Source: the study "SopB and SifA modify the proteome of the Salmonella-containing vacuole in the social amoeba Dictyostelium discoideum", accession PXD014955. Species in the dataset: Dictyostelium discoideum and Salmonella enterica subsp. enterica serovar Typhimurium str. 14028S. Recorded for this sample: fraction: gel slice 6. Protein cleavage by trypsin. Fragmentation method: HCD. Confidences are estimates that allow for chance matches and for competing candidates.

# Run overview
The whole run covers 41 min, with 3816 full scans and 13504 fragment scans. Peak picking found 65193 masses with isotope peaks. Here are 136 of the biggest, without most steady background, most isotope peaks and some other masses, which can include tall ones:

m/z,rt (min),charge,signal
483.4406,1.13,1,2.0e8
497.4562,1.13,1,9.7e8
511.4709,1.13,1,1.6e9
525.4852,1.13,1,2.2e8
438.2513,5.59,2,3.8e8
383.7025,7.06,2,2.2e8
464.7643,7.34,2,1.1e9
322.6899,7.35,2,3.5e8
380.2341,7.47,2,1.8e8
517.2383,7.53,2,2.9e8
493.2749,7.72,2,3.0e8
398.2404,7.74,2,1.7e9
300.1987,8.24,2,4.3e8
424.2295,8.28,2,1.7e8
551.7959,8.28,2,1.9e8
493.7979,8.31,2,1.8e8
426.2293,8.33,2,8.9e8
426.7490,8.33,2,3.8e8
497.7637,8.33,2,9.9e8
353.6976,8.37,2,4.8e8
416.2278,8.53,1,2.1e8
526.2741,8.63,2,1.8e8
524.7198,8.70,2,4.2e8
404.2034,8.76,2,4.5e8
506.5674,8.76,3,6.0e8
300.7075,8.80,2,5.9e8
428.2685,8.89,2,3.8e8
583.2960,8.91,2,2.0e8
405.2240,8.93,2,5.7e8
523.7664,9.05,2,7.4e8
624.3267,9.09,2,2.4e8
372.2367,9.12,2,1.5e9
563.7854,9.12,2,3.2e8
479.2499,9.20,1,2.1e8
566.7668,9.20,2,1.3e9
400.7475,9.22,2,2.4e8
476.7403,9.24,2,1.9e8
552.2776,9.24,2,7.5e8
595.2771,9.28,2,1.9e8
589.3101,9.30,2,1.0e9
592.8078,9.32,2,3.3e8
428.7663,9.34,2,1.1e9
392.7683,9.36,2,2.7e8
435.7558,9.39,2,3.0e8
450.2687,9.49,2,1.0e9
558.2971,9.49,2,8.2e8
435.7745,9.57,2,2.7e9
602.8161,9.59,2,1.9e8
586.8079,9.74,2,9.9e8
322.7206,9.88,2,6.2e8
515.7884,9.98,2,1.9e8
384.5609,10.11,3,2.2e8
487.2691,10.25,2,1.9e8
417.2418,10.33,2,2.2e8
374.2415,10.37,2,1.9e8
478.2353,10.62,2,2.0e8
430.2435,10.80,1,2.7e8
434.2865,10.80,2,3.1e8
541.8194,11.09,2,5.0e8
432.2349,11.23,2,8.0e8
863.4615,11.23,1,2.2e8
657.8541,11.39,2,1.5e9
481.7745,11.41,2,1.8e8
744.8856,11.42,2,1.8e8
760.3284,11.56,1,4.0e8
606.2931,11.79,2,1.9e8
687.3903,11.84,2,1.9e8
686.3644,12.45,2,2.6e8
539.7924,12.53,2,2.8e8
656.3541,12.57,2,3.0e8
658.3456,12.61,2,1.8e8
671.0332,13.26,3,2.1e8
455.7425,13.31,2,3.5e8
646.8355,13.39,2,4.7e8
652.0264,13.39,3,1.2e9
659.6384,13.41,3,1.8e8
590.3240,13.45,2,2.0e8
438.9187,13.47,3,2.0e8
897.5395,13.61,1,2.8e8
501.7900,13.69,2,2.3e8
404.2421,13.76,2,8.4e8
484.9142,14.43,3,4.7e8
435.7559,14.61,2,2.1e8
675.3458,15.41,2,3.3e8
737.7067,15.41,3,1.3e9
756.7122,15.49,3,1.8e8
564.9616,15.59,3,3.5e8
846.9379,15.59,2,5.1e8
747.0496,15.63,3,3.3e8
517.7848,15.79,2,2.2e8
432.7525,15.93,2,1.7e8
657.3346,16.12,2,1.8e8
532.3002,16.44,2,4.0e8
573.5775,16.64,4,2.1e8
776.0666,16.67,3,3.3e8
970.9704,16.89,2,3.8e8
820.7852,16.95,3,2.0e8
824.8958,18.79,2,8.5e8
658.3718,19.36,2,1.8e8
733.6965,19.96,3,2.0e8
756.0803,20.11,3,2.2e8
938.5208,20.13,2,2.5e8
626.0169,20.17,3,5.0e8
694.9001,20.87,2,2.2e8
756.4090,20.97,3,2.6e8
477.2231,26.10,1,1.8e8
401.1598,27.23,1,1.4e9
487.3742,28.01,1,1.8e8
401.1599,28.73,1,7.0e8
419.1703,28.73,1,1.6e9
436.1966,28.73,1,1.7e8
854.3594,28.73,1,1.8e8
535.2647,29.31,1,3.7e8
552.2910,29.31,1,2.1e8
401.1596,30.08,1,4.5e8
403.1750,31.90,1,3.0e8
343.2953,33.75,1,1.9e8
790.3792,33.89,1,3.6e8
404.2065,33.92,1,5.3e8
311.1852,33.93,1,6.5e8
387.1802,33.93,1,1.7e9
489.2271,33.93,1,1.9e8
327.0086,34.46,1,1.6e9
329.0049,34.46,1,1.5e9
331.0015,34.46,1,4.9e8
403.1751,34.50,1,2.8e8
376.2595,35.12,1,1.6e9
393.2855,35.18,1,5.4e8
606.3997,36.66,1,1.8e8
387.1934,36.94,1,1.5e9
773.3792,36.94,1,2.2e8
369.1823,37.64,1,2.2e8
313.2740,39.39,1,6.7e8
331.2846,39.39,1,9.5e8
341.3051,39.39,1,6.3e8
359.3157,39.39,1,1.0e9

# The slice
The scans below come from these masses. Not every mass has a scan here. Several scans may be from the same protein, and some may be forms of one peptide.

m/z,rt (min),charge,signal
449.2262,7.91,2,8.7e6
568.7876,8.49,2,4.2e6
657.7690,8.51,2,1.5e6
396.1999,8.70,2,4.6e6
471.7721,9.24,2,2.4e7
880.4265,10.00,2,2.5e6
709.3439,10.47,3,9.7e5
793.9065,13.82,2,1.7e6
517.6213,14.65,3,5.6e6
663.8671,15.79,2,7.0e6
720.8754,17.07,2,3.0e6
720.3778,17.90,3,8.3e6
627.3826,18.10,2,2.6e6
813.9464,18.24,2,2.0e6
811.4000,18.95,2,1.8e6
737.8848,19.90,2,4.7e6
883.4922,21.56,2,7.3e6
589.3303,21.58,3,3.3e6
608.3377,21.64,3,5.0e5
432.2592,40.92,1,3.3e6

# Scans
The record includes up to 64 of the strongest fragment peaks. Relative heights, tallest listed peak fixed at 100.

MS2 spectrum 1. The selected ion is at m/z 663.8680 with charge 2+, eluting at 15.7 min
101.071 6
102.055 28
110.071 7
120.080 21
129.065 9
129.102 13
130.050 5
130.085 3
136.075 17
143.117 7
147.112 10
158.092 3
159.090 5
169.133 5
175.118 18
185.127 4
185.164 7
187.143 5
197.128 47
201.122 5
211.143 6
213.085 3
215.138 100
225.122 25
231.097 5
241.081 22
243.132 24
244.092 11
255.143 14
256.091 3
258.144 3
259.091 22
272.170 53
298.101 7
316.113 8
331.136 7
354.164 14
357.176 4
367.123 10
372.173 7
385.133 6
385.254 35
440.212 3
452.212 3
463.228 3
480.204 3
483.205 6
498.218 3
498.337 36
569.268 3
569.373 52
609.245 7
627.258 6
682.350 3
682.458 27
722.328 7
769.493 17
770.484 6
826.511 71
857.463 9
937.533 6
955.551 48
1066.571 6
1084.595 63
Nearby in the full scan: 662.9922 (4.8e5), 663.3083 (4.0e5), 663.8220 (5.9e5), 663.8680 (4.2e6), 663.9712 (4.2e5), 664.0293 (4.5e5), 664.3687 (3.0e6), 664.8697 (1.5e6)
Proposed sequence: EIEEGSLALLPR
Certainty: 0.99
Identified fragments:
  102.06 a1
  158.09 y1-NH3
  175.12 y1
  185.13 internal LA
  201.12 internal SL
  211.14 internal LP
  215.14 a2
  225.12 b2-H2O
  231.10 internal EE-CO
  241.08 internal EE-H2O
  243.13 b2
  255.14 y2-NH3
  258.14 internal GSL
  259.09 internal EE
  272.17 y2
  298.10 internal EEG-H2O
  316.11 internal EEG
  354.16 b3-H2O
  372.17 b3
  385.25 y3
  483.21 b4-H2O
  498.34 y4
  569.37 y5
  627.26 b6-H2O
  682.46 y6
  769.49 y7
  826.51 y8
  937.53 y9-H2O
  955.55 y9
  1084.60 y10

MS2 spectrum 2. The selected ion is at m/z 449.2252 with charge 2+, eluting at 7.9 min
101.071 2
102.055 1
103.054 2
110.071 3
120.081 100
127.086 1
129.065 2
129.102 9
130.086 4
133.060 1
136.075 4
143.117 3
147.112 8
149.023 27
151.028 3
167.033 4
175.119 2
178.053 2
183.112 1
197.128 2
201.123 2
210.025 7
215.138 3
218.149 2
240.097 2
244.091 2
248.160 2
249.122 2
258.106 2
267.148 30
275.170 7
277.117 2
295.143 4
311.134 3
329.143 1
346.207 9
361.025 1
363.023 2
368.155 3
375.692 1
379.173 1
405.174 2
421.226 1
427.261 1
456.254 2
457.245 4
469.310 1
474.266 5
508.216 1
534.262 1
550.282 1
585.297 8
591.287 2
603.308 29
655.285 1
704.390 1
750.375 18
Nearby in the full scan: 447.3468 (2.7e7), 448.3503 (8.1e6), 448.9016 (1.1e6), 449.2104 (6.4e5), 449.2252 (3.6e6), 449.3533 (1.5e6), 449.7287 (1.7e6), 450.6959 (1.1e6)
Proposed sequence: FFEQAGAK
Certainty: 0.99
Identified fragments:
  101.07 Imm-Q
  102.06 Imm-E
  120.08 Imm-F
  129.07 internal AG
  129.10 y1-H2O
  130.09 y1-NH3
  147.11 y1
  201.12 y2-NH3
  218.15 y2
  240.10 internal EQ-H2O
  249.12 internal FE-CO
  258.11 internal EQ
  267.15 a2
  275.17 y3
  277.12 internal FE
  295.14 b2
  311.13 internal EQA-H2O
  329.14 internal EQA
  346.21 y4
  375.69 y7²⁺
  405.17 internal FEQ
  474.27 y5
  585.30 y6-H2O
  603.31 y6
  750.38 y7

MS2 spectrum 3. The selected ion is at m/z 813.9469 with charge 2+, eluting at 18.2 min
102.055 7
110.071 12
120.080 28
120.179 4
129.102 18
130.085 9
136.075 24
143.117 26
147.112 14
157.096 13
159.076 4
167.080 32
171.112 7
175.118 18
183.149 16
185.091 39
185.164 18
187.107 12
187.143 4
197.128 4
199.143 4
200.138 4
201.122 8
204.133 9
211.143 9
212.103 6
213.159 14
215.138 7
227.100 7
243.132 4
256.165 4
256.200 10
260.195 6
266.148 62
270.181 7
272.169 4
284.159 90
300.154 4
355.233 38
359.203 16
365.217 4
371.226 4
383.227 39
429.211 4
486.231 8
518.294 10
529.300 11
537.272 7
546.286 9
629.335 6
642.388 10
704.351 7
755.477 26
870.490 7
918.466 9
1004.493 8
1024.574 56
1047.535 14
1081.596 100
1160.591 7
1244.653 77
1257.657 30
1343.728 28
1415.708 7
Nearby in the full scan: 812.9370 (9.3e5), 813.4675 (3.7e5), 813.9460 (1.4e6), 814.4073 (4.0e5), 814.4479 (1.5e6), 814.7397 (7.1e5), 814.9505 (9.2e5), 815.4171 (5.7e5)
Proposed sequence: PSVVYGPGDILGISPR
Certainty: 0.99
Identified fragments:
  136.08 Imm-Y
  143.12 internal LG-CO
  157.10 a2
  167.08 b2-H2O
  171.11 internal LG
  175.12 y1
  185.09 b2
  187.11 internal SV
  199.14 internal VV
  201.12 internal IS
  212.10 internal GPG
  256.17 a3
  266.15 b3-H2O
  272.17 y2
  284.16 b3
  355.23 a4
  359.20 y3
  365.22 b4-H2O
  371.23 internal LGIS
  383.23 b4
  518.29 a5
  529.30 y5
  546.29 b5
  642.39 y6
  755.48 y7
  870.49 y8
  1024.57 y10
  1081.60 y11
  1244.65 y12
  1343.73 y13

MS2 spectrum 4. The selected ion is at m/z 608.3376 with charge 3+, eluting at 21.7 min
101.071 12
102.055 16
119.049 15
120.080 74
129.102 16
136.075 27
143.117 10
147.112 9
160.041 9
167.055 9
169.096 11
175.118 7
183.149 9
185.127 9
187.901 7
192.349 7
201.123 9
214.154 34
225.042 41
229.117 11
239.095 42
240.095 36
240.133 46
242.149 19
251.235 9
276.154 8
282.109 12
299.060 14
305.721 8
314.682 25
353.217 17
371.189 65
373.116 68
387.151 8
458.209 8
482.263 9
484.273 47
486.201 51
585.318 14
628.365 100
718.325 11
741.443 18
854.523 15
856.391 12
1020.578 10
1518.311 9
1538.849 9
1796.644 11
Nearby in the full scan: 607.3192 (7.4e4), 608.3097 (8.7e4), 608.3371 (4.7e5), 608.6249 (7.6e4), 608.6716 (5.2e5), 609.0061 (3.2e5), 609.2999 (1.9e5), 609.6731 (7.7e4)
Proposed sequence: [+57.0215]-ALEIPC[+57.0215]DILIPAALEK
Certainty: 0.70
Identified fragments:
  101.07 a1
  102.06 Imm-E
  129.10 y1-H2O
  147.11 y1
  214.15 a2
  240.13 internal PAA
  242.15 b2
  276.15 y2
  314.68 y6²⁺
  353.22 internal IPAA
  371.19 b3
  373.12 internal PC[+57.0215]D
  484.27 b4
  486.20 internal IPC[+57.0215]D
  628.37 y6
  741.44 y7
  854.52 y8
  856.39 b7

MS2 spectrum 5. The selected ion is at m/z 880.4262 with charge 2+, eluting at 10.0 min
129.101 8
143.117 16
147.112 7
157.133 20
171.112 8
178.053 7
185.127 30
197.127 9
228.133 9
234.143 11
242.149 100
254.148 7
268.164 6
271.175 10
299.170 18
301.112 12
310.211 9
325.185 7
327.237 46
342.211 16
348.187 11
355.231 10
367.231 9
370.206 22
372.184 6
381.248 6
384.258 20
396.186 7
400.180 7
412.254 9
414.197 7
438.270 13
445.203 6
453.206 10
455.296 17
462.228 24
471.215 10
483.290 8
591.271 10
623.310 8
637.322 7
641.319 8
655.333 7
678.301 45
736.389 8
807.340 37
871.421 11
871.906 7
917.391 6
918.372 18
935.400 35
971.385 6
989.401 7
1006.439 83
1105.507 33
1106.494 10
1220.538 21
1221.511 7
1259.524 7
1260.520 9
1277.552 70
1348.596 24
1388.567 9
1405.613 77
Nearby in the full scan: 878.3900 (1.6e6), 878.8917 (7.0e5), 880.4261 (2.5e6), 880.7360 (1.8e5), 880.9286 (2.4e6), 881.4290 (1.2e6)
Proposed sequence: LAGLGAGDVAQESENNSK
Certainty: 0.99
Identified fragments:
  129.10 y1-H2O
  143.12 internal GL-CO
  147.11 y1
  157.13 a2
  171.11 internal GL
  185.13 b2
  228.13 internal GLG
  234.14 y2
  242.15 b3
  299.17 internal VAQ
  301.11 internal GAGD
  327.24 a4
  348.19 y3
  355.23 b4
  384.26 a5
  412.25 b5
  414.20 internal DVAQ
  445.20 y4-NH3
  455.30 a6
  462.23 y4
  483.29 b6
  591.27 y5
  637.32 b8-H2O
  655.33 b8
  678.30 y6
  736.39 b9-H2O
  807.34 y7
  871.42 precursor-H2O²⁺
  871.91 precursor-NH3²⁺
  917.39 y8-H2O
  918.37 y8-NH3
  935.40 y8
  989.40 y9-NH3
  1006.44 y9
  1105.51 y10
  1220.54 y11
  1260.52 y12-NH3
  1277.55 y12
  1348.60 y13
  1405.61 y14

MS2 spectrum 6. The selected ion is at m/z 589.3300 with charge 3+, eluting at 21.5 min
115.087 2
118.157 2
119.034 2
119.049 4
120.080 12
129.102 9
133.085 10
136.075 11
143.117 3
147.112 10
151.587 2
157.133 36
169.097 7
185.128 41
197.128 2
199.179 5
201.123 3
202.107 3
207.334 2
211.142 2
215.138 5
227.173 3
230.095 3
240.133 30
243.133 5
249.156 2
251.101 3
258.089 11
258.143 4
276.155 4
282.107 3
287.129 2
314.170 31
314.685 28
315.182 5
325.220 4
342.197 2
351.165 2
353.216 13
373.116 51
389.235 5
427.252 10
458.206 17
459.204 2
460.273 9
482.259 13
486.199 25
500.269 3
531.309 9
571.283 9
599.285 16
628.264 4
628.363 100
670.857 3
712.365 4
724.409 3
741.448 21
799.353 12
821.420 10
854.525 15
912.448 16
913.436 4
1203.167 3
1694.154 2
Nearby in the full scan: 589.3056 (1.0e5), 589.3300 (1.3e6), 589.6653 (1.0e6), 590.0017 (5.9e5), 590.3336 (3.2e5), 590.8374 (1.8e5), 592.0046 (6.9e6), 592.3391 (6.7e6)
Proposed sequence: ALEIPC[+57.0215]DILIPAALEK
Certainty: 0.99
Identified fragments:
  129.10 y1-H2O
  147.11 y1
  157.13 a2
  169.10 internal PA
  185.13 b2
  199.18 internal IL-CO
  211.14 internal IP
  215.14 internal LE-CO
  227.17 internal IL
  230.10 internal PC[+57.0215]-CO
  240.13 internal PAA
  243.13 internal LE
  258.09 internal PC[+57.0215]
  258.14 y2-H2O
  276.16 y2
  314.17 b3
  314.69 y6²⁺
  353.22 internal IPAA
  373.12 internal PC[+57.0215]D
  389.24 y3
  427.25 b4
  460.27 y4
  482.26 internal PAALE
  486.20 internal IPC[+57.0215]D
  531.31 y5
  599.29 internal PC[+57.0215]DIL
  628.36 y6
  712.37 internal PC[+57.0215]DILI
  724.41 y7-NH3
  741.45 y7
  799.35 b7
  854.53 y8
  912.45 b8

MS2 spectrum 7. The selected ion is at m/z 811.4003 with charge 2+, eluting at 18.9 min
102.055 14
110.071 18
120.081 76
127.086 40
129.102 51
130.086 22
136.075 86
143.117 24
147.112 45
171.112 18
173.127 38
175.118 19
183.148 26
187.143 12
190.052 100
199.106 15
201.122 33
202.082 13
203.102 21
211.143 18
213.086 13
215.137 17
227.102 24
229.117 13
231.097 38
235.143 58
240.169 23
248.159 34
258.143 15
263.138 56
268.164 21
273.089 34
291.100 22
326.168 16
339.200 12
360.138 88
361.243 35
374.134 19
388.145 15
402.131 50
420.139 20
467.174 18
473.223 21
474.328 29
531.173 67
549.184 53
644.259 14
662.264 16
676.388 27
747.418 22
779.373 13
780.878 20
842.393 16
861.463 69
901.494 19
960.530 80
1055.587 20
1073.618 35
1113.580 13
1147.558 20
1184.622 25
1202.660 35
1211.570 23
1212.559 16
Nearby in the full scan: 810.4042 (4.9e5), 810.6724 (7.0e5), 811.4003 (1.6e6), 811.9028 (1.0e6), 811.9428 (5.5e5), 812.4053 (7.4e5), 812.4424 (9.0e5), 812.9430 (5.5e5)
Proposed sequence: [+42.0106]-M[+15.9949]TEEIVNASDILTK
Certainty: 0.99
Identified fragments:
  102.06 Imm-E
  129.10 y1-H2O
  130.09 y1-NH3
  147.11 y1
  187.14 internal LT-CO
  190.05 b1
  201.12 internal DI-CO
  203.10 internal TE-CO
  213.09 internal TE-H2O
  215.14 internal LT
  227.10 b2-CH4SO
  229.12 internal DI
  231.10 internal TE
  248.16 y2
  273.09 b2-H2O
  291.10 b2
  360.14 internal TEE
  361.24 y3
  388.15 internal NASD
  402.13 b3-H2O
  420.14 b3
  473.22 internal TEEI
  474.33 y4
  531.17 b4-H2O
  549.18 b4
  644.26 b5-H2O
  662.26 b5
  676.39 y6
  747.42 y7
  861.46 y8
  960.53 y9
  1073.62 y10
  1202.66 y11

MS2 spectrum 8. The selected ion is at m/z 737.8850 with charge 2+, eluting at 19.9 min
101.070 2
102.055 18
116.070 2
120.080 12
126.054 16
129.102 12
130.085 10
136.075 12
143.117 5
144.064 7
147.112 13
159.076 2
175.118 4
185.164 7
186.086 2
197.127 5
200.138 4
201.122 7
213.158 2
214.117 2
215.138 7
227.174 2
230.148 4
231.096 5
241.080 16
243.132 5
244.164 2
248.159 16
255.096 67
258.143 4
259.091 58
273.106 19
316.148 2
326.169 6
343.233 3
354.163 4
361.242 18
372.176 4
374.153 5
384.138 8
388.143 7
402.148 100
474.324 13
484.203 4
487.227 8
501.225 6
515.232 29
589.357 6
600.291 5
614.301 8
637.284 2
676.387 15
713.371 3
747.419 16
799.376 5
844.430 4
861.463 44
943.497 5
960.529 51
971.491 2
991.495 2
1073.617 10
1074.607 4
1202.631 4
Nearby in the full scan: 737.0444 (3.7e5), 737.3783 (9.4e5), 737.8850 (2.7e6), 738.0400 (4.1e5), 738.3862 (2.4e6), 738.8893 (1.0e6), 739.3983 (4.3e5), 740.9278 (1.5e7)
Against scan 7, the neutral mass is about 147.03 Da lighter. Recurring here: that scan's y2, y3, y4, y6, y7, y8, y9 and y10. Shifted by that mass: that scan's b2 to 144.06 (b1 here), b3 to 273.11 (b2 here), b4 to 402.15 (b3 here), b5 to 515.23 (b4 here).
Proposed sequence: [+42.0106]-TEEIVNASDILTK
Certainty: 0.99
Identified fragments:
  102.06 Imm-E
  116.07 a1
  129.10 y1-H2O
  130.09 y1-NH3
  144.06 b1
  147.11 y1
  159.08 internal AS
  185.16 internal IV-CO
  186.09 internal NA
  197.13 internal LT-H2O
  213.16 internal IV
  214.12 internal VN
  215.14 internal LT
  227.17 internal IL
  230.15 y2-H2O
  231.10 internal EE-CO
  241.08 internal EE-H2O
  243.13 internal EI
  248.16 y2
  255.10 b2-H2O
  259.09 internal EE
  273.11 b2
  316.15 internal SDI
  343.23 y3-H2O
  354.16 internal EEI-H2O
  361.24 y3
  372.18 internal EEI
  374.15 a3
  384.14 b3-H2O
  388.14 internal NASD
  402.15 b3
  474.32 y4
  515.23 b4
  589.36 y5
  614.30 b5
  676.39 y6
  747.42 y7
  799.38 b7
  844.43 y8-NH3
  861.46 y8
  943.50 y9-NH3
  960.53 y9
  1073.62 y10

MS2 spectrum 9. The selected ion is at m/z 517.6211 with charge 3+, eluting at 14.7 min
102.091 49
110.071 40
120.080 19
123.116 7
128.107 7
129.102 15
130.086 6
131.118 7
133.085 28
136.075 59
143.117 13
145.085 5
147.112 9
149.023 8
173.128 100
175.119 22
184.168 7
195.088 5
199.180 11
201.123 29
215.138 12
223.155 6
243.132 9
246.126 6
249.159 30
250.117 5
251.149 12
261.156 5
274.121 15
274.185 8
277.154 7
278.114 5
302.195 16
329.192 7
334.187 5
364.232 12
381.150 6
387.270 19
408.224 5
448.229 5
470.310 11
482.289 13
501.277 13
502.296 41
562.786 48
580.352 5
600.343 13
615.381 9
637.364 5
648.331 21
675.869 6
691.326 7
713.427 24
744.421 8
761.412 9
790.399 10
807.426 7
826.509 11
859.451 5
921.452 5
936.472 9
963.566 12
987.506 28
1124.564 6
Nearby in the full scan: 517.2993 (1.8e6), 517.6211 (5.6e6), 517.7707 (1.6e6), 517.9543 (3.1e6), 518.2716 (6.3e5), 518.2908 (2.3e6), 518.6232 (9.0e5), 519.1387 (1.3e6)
Proposed sequence: SLIIHGADEIDIVR
Certainty: 0.99
Identified fragments:
  110.07 Imm-H
  173.13 a2
  175.12 y1
  201.12 b2
  274.19 y2
  364.23 internal IIH
  381.15 internal HGAD
  387.27 y3
  502.30 y4
  562.79 y10²⁺
  615.38 y5
  675.87 y12²⁺
  744.42 y6
  807.43 b8
  859.45 y7
  936.47 b9
  987.51 y9
  1124.56 y10

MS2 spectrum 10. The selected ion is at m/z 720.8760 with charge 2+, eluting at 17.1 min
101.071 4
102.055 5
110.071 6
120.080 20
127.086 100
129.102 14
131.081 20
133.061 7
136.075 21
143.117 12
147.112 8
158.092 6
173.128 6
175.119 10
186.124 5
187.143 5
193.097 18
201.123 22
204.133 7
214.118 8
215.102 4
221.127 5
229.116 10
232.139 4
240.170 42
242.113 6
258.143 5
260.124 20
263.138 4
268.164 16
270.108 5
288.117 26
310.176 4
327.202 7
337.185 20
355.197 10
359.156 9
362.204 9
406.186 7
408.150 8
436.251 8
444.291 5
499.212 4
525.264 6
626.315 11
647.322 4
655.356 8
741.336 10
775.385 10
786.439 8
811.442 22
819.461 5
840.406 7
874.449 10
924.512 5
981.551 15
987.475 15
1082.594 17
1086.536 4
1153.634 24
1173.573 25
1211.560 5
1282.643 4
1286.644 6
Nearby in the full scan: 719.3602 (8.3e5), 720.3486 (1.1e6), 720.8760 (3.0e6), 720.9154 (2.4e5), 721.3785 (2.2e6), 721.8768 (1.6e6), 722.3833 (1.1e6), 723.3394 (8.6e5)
Proposed sequence: TE[+57.0215]ATGLGVFYGIR
Certainty: 0.55
Not ruled out: [+57.0215]-TEATGLGVFYGIR (prob. 0.15)
These differ only in where the modification sits.
Identified fragments (first sequence):
  120.08 Imm-F
  136.08 Imm-Y
  158.09 y1-NH3
  175.12 y1
  260.12 a2
  270.11 b2-H2O
  288.12 b2
  327.20 internal GLGV
  359.16 b3
  499.21 b5-H2O
  655.36 y5
  811.44 y7
  981.55 y9
  1082.59 y10
  1153.63 y11

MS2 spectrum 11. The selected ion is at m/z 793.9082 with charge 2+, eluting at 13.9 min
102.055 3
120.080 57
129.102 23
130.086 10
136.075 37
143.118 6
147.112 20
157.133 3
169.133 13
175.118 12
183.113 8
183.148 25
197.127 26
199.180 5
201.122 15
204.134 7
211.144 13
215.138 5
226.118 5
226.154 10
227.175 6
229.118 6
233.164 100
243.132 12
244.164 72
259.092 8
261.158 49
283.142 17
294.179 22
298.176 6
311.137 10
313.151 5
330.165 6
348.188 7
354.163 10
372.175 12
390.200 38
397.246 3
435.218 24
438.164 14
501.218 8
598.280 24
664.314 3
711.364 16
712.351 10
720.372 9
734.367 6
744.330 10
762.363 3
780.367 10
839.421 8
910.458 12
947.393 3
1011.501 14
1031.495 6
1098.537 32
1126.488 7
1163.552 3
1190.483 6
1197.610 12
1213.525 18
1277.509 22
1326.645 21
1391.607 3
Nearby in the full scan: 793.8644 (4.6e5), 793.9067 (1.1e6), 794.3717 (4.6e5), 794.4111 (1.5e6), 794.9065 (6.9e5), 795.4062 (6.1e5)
Proposed sequence: FIEVSTAQIYSSNK
Certainty: 0.99
Identified fragments:
  102.06 Imm-E
  120.08 Imm-F
  129.10 y1-H2O
  130.09 y1-NH3
  136.08 Imm-Y
  147.11 y1
  201.12 internal EV-CO
  215.14 internal IE-CO
  229.12 internal EV
  233.16 a2
  243.13 internal IE
  261.16 b2
  348.19 y3
  390.20 b3
  435.22 y4
  598.28 y5
  711.36 y6
  720.37 y13²⁺
  839.42 y7
  910.46 y8
  1011.50 y9
  1098.54 y10
  1197.61 y11
  1326.65 b12

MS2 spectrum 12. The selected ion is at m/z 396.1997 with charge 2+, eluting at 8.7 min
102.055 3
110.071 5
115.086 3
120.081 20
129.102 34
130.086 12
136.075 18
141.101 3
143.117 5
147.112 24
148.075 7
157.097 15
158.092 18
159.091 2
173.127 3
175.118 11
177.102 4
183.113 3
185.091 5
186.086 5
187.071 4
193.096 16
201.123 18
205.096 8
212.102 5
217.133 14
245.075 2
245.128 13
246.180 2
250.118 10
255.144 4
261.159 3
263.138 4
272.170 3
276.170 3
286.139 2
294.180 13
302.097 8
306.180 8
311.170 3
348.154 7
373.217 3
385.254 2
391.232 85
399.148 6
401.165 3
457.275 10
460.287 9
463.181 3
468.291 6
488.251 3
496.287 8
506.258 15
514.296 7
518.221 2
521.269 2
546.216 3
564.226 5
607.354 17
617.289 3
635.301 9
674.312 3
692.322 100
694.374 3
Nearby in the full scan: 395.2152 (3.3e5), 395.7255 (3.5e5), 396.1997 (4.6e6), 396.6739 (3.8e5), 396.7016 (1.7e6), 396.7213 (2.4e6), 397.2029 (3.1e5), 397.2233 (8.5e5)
Proposed sequence: VGEDPFK
Certainty: 0.99
Identified fragments:
  102.06 Imm-E
  120.08 Imm-F
  129.10 a2
  130.09 y1-NH3
  147.11 y1
  157.10 b2
  187.07 internal GE
  217.13 internal PF-CO
  245.08 internal ED
  245.13 internal PF
  276.17 y2-H2O
  286.14 b3
  294.18 y2
  302.10 internal GED
  391.23 y3
  399.15 internal GEDP
  401.17 b4
  488.25 y4-H2O
  506.26 y4
  617.29 y5-H2O
  635.30 y5
  674.31 y6-H2O
  692.32 y6

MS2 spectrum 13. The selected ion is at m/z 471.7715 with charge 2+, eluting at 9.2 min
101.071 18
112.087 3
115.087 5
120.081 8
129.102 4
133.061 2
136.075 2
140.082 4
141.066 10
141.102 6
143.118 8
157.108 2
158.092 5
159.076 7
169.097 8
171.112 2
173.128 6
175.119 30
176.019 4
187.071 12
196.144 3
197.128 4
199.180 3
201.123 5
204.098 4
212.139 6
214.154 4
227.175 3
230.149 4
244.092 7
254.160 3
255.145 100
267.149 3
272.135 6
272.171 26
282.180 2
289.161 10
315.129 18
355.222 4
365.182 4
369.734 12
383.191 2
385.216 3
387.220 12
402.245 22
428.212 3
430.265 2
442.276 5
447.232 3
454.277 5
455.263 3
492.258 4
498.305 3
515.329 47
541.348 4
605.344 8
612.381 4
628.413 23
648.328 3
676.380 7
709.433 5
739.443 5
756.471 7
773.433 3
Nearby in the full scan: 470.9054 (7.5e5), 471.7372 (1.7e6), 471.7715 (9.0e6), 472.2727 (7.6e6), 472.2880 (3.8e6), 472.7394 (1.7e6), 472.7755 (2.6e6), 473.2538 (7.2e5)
Proposed sequence: ADQILLNR
Certainty: 0.99
Identified fragments:
  101.07 Imm-Q
  112.09 Imm-R-NH3
  157.11 y1-H2O
  158.09 y1-NH3
  159.08 a2
  175.12 y1
  187.07 b2
  272.14 y2-NH3
  289.16 y2
  315.13 b3
  385.22 y3-NH3
  402.25 y3
  428.21 b4
  498.31 y4-NH3
  515.33 y4
  628.41 y5
  739.44 y6-NH3
  756.47 y6

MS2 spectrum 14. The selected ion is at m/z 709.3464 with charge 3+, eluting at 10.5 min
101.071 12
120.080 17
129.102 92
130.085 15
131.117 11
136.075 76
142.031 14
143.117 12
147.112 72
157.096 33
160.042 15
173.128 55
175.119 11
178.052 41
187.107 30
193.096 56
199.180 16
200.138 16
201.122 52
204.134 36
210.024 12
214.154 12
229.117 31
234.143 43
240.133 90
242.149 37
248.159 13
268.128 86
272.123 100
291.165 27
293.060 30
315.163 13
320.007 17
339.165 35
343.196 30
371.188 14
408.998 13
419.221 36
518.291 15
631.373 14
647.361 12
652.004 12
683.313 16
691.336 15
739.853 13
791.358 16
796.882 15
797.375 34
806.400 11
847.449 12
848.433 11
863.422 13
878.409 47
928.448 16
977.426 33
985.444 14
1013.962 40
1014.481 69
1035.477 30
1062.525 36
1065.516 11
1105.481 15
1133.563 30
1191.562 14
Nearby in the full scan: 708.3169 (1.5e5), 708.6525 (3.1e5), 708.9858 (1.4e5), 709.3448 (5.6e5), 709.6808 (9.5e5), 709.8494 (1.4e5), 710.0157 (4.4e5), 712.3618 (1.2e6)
Proposed sequence: VGDVYNLSDKGDTDAQTISK
Certainty: 0.90
Identified fragments:
  101.07 Imm-Q
  129.10 a2
  130.09 y1-NH3
  136.08 Imm-Y
  147.11 y1
  157.10 b2
  234.14 y2
  272.12 b3
  315.16 internal NLS
  343.20 a4
  371.19 b4
  647.36 y6
  683.31 y13²⁺
  739.85 y14²⁺
  796.88 y15²⁺
  863.42 y8
  878.41 y16²⁺
  985.44 y18²⁺
  1013.96 y19²⁺
  1035.48 y10

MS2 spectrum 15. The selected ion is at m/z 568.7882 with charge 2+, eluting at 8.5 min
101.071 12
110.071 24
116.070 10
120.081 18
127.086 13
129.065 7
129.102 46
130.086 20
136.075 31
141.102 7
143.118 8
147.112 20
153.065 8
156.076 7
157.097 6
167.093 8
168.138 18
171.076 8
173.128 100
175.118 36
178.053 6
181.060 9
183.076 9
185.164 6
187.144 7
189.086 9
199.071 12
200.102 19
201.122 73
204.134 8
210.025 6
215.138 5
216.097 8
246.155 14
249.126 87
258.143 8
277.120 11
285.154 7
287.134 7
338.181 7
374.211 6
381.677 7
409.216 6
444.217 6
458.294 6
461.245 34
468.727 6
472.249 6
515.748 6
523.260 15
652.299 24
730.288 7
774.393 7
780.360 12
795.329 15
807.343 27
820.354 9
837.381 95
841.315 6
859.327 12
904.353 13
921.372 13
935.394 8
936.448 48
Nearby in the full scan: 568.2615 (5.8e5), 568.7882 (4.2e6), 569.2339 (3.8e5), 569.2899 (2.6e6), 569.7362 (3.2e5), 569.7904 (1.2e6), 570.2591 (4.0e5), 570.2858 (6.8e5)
Proposed sequence: SLVGQENAYR
Certainty: 0.99
Identified fragments:
  101.07 Imm-Q
  129.10 internal VG-CO
  136.08 Imm-Y
  157.10 internal VG
  173.13 a2
  175.12 y1
  201.12 b2
  285.15 internal VGQ
  338.18 y2
  381.68 y6-H2O²⁺
  409.22 y3
  468.73 y8²⁺
  523.26 y4
  652.30 y5
  780.36 y6
  820.35 y7-NH3
  837.38 y7
  936.45 y8

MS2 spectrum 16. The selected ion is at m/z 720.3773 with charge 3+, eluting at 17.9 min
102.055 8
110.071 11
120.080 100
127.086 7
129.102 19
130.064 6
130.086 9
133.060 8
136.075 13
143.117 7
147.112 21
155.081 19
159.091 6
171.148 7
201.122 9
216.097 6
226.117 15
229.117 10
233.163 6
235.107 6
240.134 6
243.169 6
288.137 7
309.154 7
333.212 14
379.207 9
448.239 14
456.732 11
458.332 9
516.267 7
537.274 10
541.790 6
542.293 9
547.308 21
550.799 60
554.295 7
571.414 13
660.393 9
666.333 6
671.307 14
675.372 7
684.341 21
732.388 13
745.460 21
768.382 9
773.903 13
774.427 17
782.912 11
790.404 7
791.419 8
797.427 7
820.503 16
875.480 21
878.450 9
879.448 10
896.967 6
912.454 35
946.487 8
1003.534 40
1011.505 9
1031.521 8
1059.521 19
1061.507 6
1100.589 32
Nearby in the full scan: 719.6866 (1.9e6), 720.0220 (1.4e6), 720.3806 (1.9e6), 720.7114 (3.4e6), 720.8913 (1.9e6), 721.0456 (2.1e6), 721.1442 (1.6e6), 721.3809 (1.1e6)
Proposed sequence: LQHGTFIDFPGATNIVDSVK
Certainty: 0.99
Identified fragments:
  110.07 Imm-H
  120.08 Imm-F
  127.09 internal PG-CO
  129.10 y1-H2O
  130.09 y1-NH3
  147.11 y1
  155.08 internal PG
  201.12 internal ID-CO
  216.10 internal TN
  226.12 internal PGA
  229.12 internal ID
  333.21 y3
  379.21 b3
  448.24 y4
  456.73 b8²⁺
  537.27 b5
  541.79 y11-H2O²⁺
  547.31 y5
  550.80 y11²⁺
  554.30 internal PGATNI
  660.39 y6
  666.33 b6-H2O
  684.34 b6
  774.43 y7
  797.43 b7
  875.48 y8
  912.45 b8
  1003.53 y10
  1031.52 a9
  1059.52 b9
  1100.59 y11

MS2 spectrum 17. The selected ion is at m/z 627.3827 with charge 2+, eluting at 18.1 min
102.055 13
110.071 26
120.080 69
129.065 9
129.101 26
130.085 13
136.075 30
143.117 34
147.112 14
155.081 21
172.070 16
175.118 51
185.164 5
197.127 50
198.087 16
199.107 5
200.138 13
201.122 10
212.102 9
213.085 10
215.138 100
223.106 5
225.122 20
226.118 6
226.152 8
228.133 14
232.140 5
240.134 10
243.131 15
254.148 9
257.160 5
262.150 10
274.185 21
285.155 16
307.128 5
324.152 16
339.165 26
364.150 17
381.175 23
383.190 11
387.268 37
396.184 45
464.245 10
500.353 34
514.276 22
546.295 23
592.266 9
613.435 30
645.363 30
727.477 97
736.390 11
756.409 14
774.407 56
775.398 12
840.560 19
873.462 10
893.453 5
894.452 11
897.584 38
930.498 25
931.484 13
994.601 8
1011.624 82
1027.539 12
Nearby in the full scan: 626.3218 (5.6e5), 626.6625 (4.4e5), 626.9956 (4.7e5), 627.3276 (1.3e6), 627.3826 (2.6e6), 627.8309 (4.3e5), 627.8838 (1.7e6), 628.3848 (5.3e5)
Proposed sequence: EINGLNLIIVR
Certainty: 0.99
Identified fragments:
  102.06 a1
  172.07 internal NG
  175.12 y1
  200.14 internal IN-CO
  215.14 a2
  225.12 b2-H2O
  228.13 internal IN
  243.13 b2
  257.16 y2-NH3
  274.19 y2
  285.16 internal ING
  339.17 b3-H2O
  387.27 y3
  396.18 b4-H2O
  500.35 y4
  613.44 y5
  727.48 y6
  736.39 b7-H2O
  840.56 y7
  897.58 y8
  994.60 y9-NH3
  1011.62 y9

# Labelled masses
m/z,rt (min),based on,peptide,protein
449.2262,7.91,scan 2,FFEQAGAK,gluD
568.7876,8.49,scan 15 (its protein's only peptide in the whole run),SLVGQENAYR,DDB_G0288717 (rests on one peptide)
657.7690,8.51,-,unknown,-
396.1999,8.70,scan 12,VGEDPFK,rrs1
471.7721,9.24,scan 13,ADQILLNR,gluD
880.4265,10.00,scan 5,LAGLGAGDVAQESENNSK,rrs1
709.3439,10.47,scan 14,VGDVYNLSDKGDTDAQTISK,NAD-dependent epimerase/dehydratase family protein (Q86HU8)
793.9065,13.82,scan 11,FIEVSTAQIYSSNK,NAD-dependent epimerase/dehydratase family protein (Q86HU8)
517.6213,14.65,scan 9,SLIIHGADEIDIVR,gluD
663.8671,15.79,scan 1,EIEEGSLALLPR,rrs1
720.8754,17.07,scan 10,TE[+57.0215]ATGLGVFYGIR (uncertain),"gluD, if the peptide is right"
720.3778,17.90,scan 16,LQHGTFIDFPGATNIVDSVK,gluD
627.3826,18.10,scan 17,EINGLNLIIVR,NAD-dependent epimerase/dehydratase family protein (Q86HU8)
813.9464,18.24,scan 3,PSVVYGPGDILGISPR,NAD-dependent epimerase/dehydratase family protein (Q86HU8)
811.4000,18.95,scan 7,[+42.0106]-M[+15.9949]TEEIVNASDILTK,rrs1
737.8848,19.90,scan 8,[+42.0106]-TEEIVNASDILTK,rrs1
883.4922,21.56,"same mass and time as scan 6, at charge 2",ALEIPC[+57.0215]DILIPAALEK,gluD
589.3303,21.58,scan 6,ALEIPC[+57.0215]DILIPAALEK,gluD
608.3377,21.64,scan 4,[+57.0215]-ALEIPC[+57.0215]DILIPAALEK (uncertain),"gluD, if the peptide is right"
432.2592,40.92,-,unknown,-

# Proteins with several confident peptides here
- Scans 1, 5, 7, 8 and 12: 5 peptides of Ribosome biogenesis regulatory protein homolog (rrs1, Q869Q2). These scans cover residues 1-14, 77-88, 160-166 and 251-268 of its 317 residues.
- Scans 2, 6, 9, 13 and 16: 5 peptides of Glutamate dehydrogenase, mitochondrial (gluD, Q54KB7). These scans cover residues 273-280, 307-342, 369-376 and 440-453 of its 502 residues. Scans 4 and 10 may belong here too.
- Scans 3, 11, 14 and 17: 4 peptides of NAD-dependent epimerase/dehydratase family protein (DDB_G0276473, Q86HU8). These scans cover residues 124-137, 165-191 and 236-255 of its 363 residues.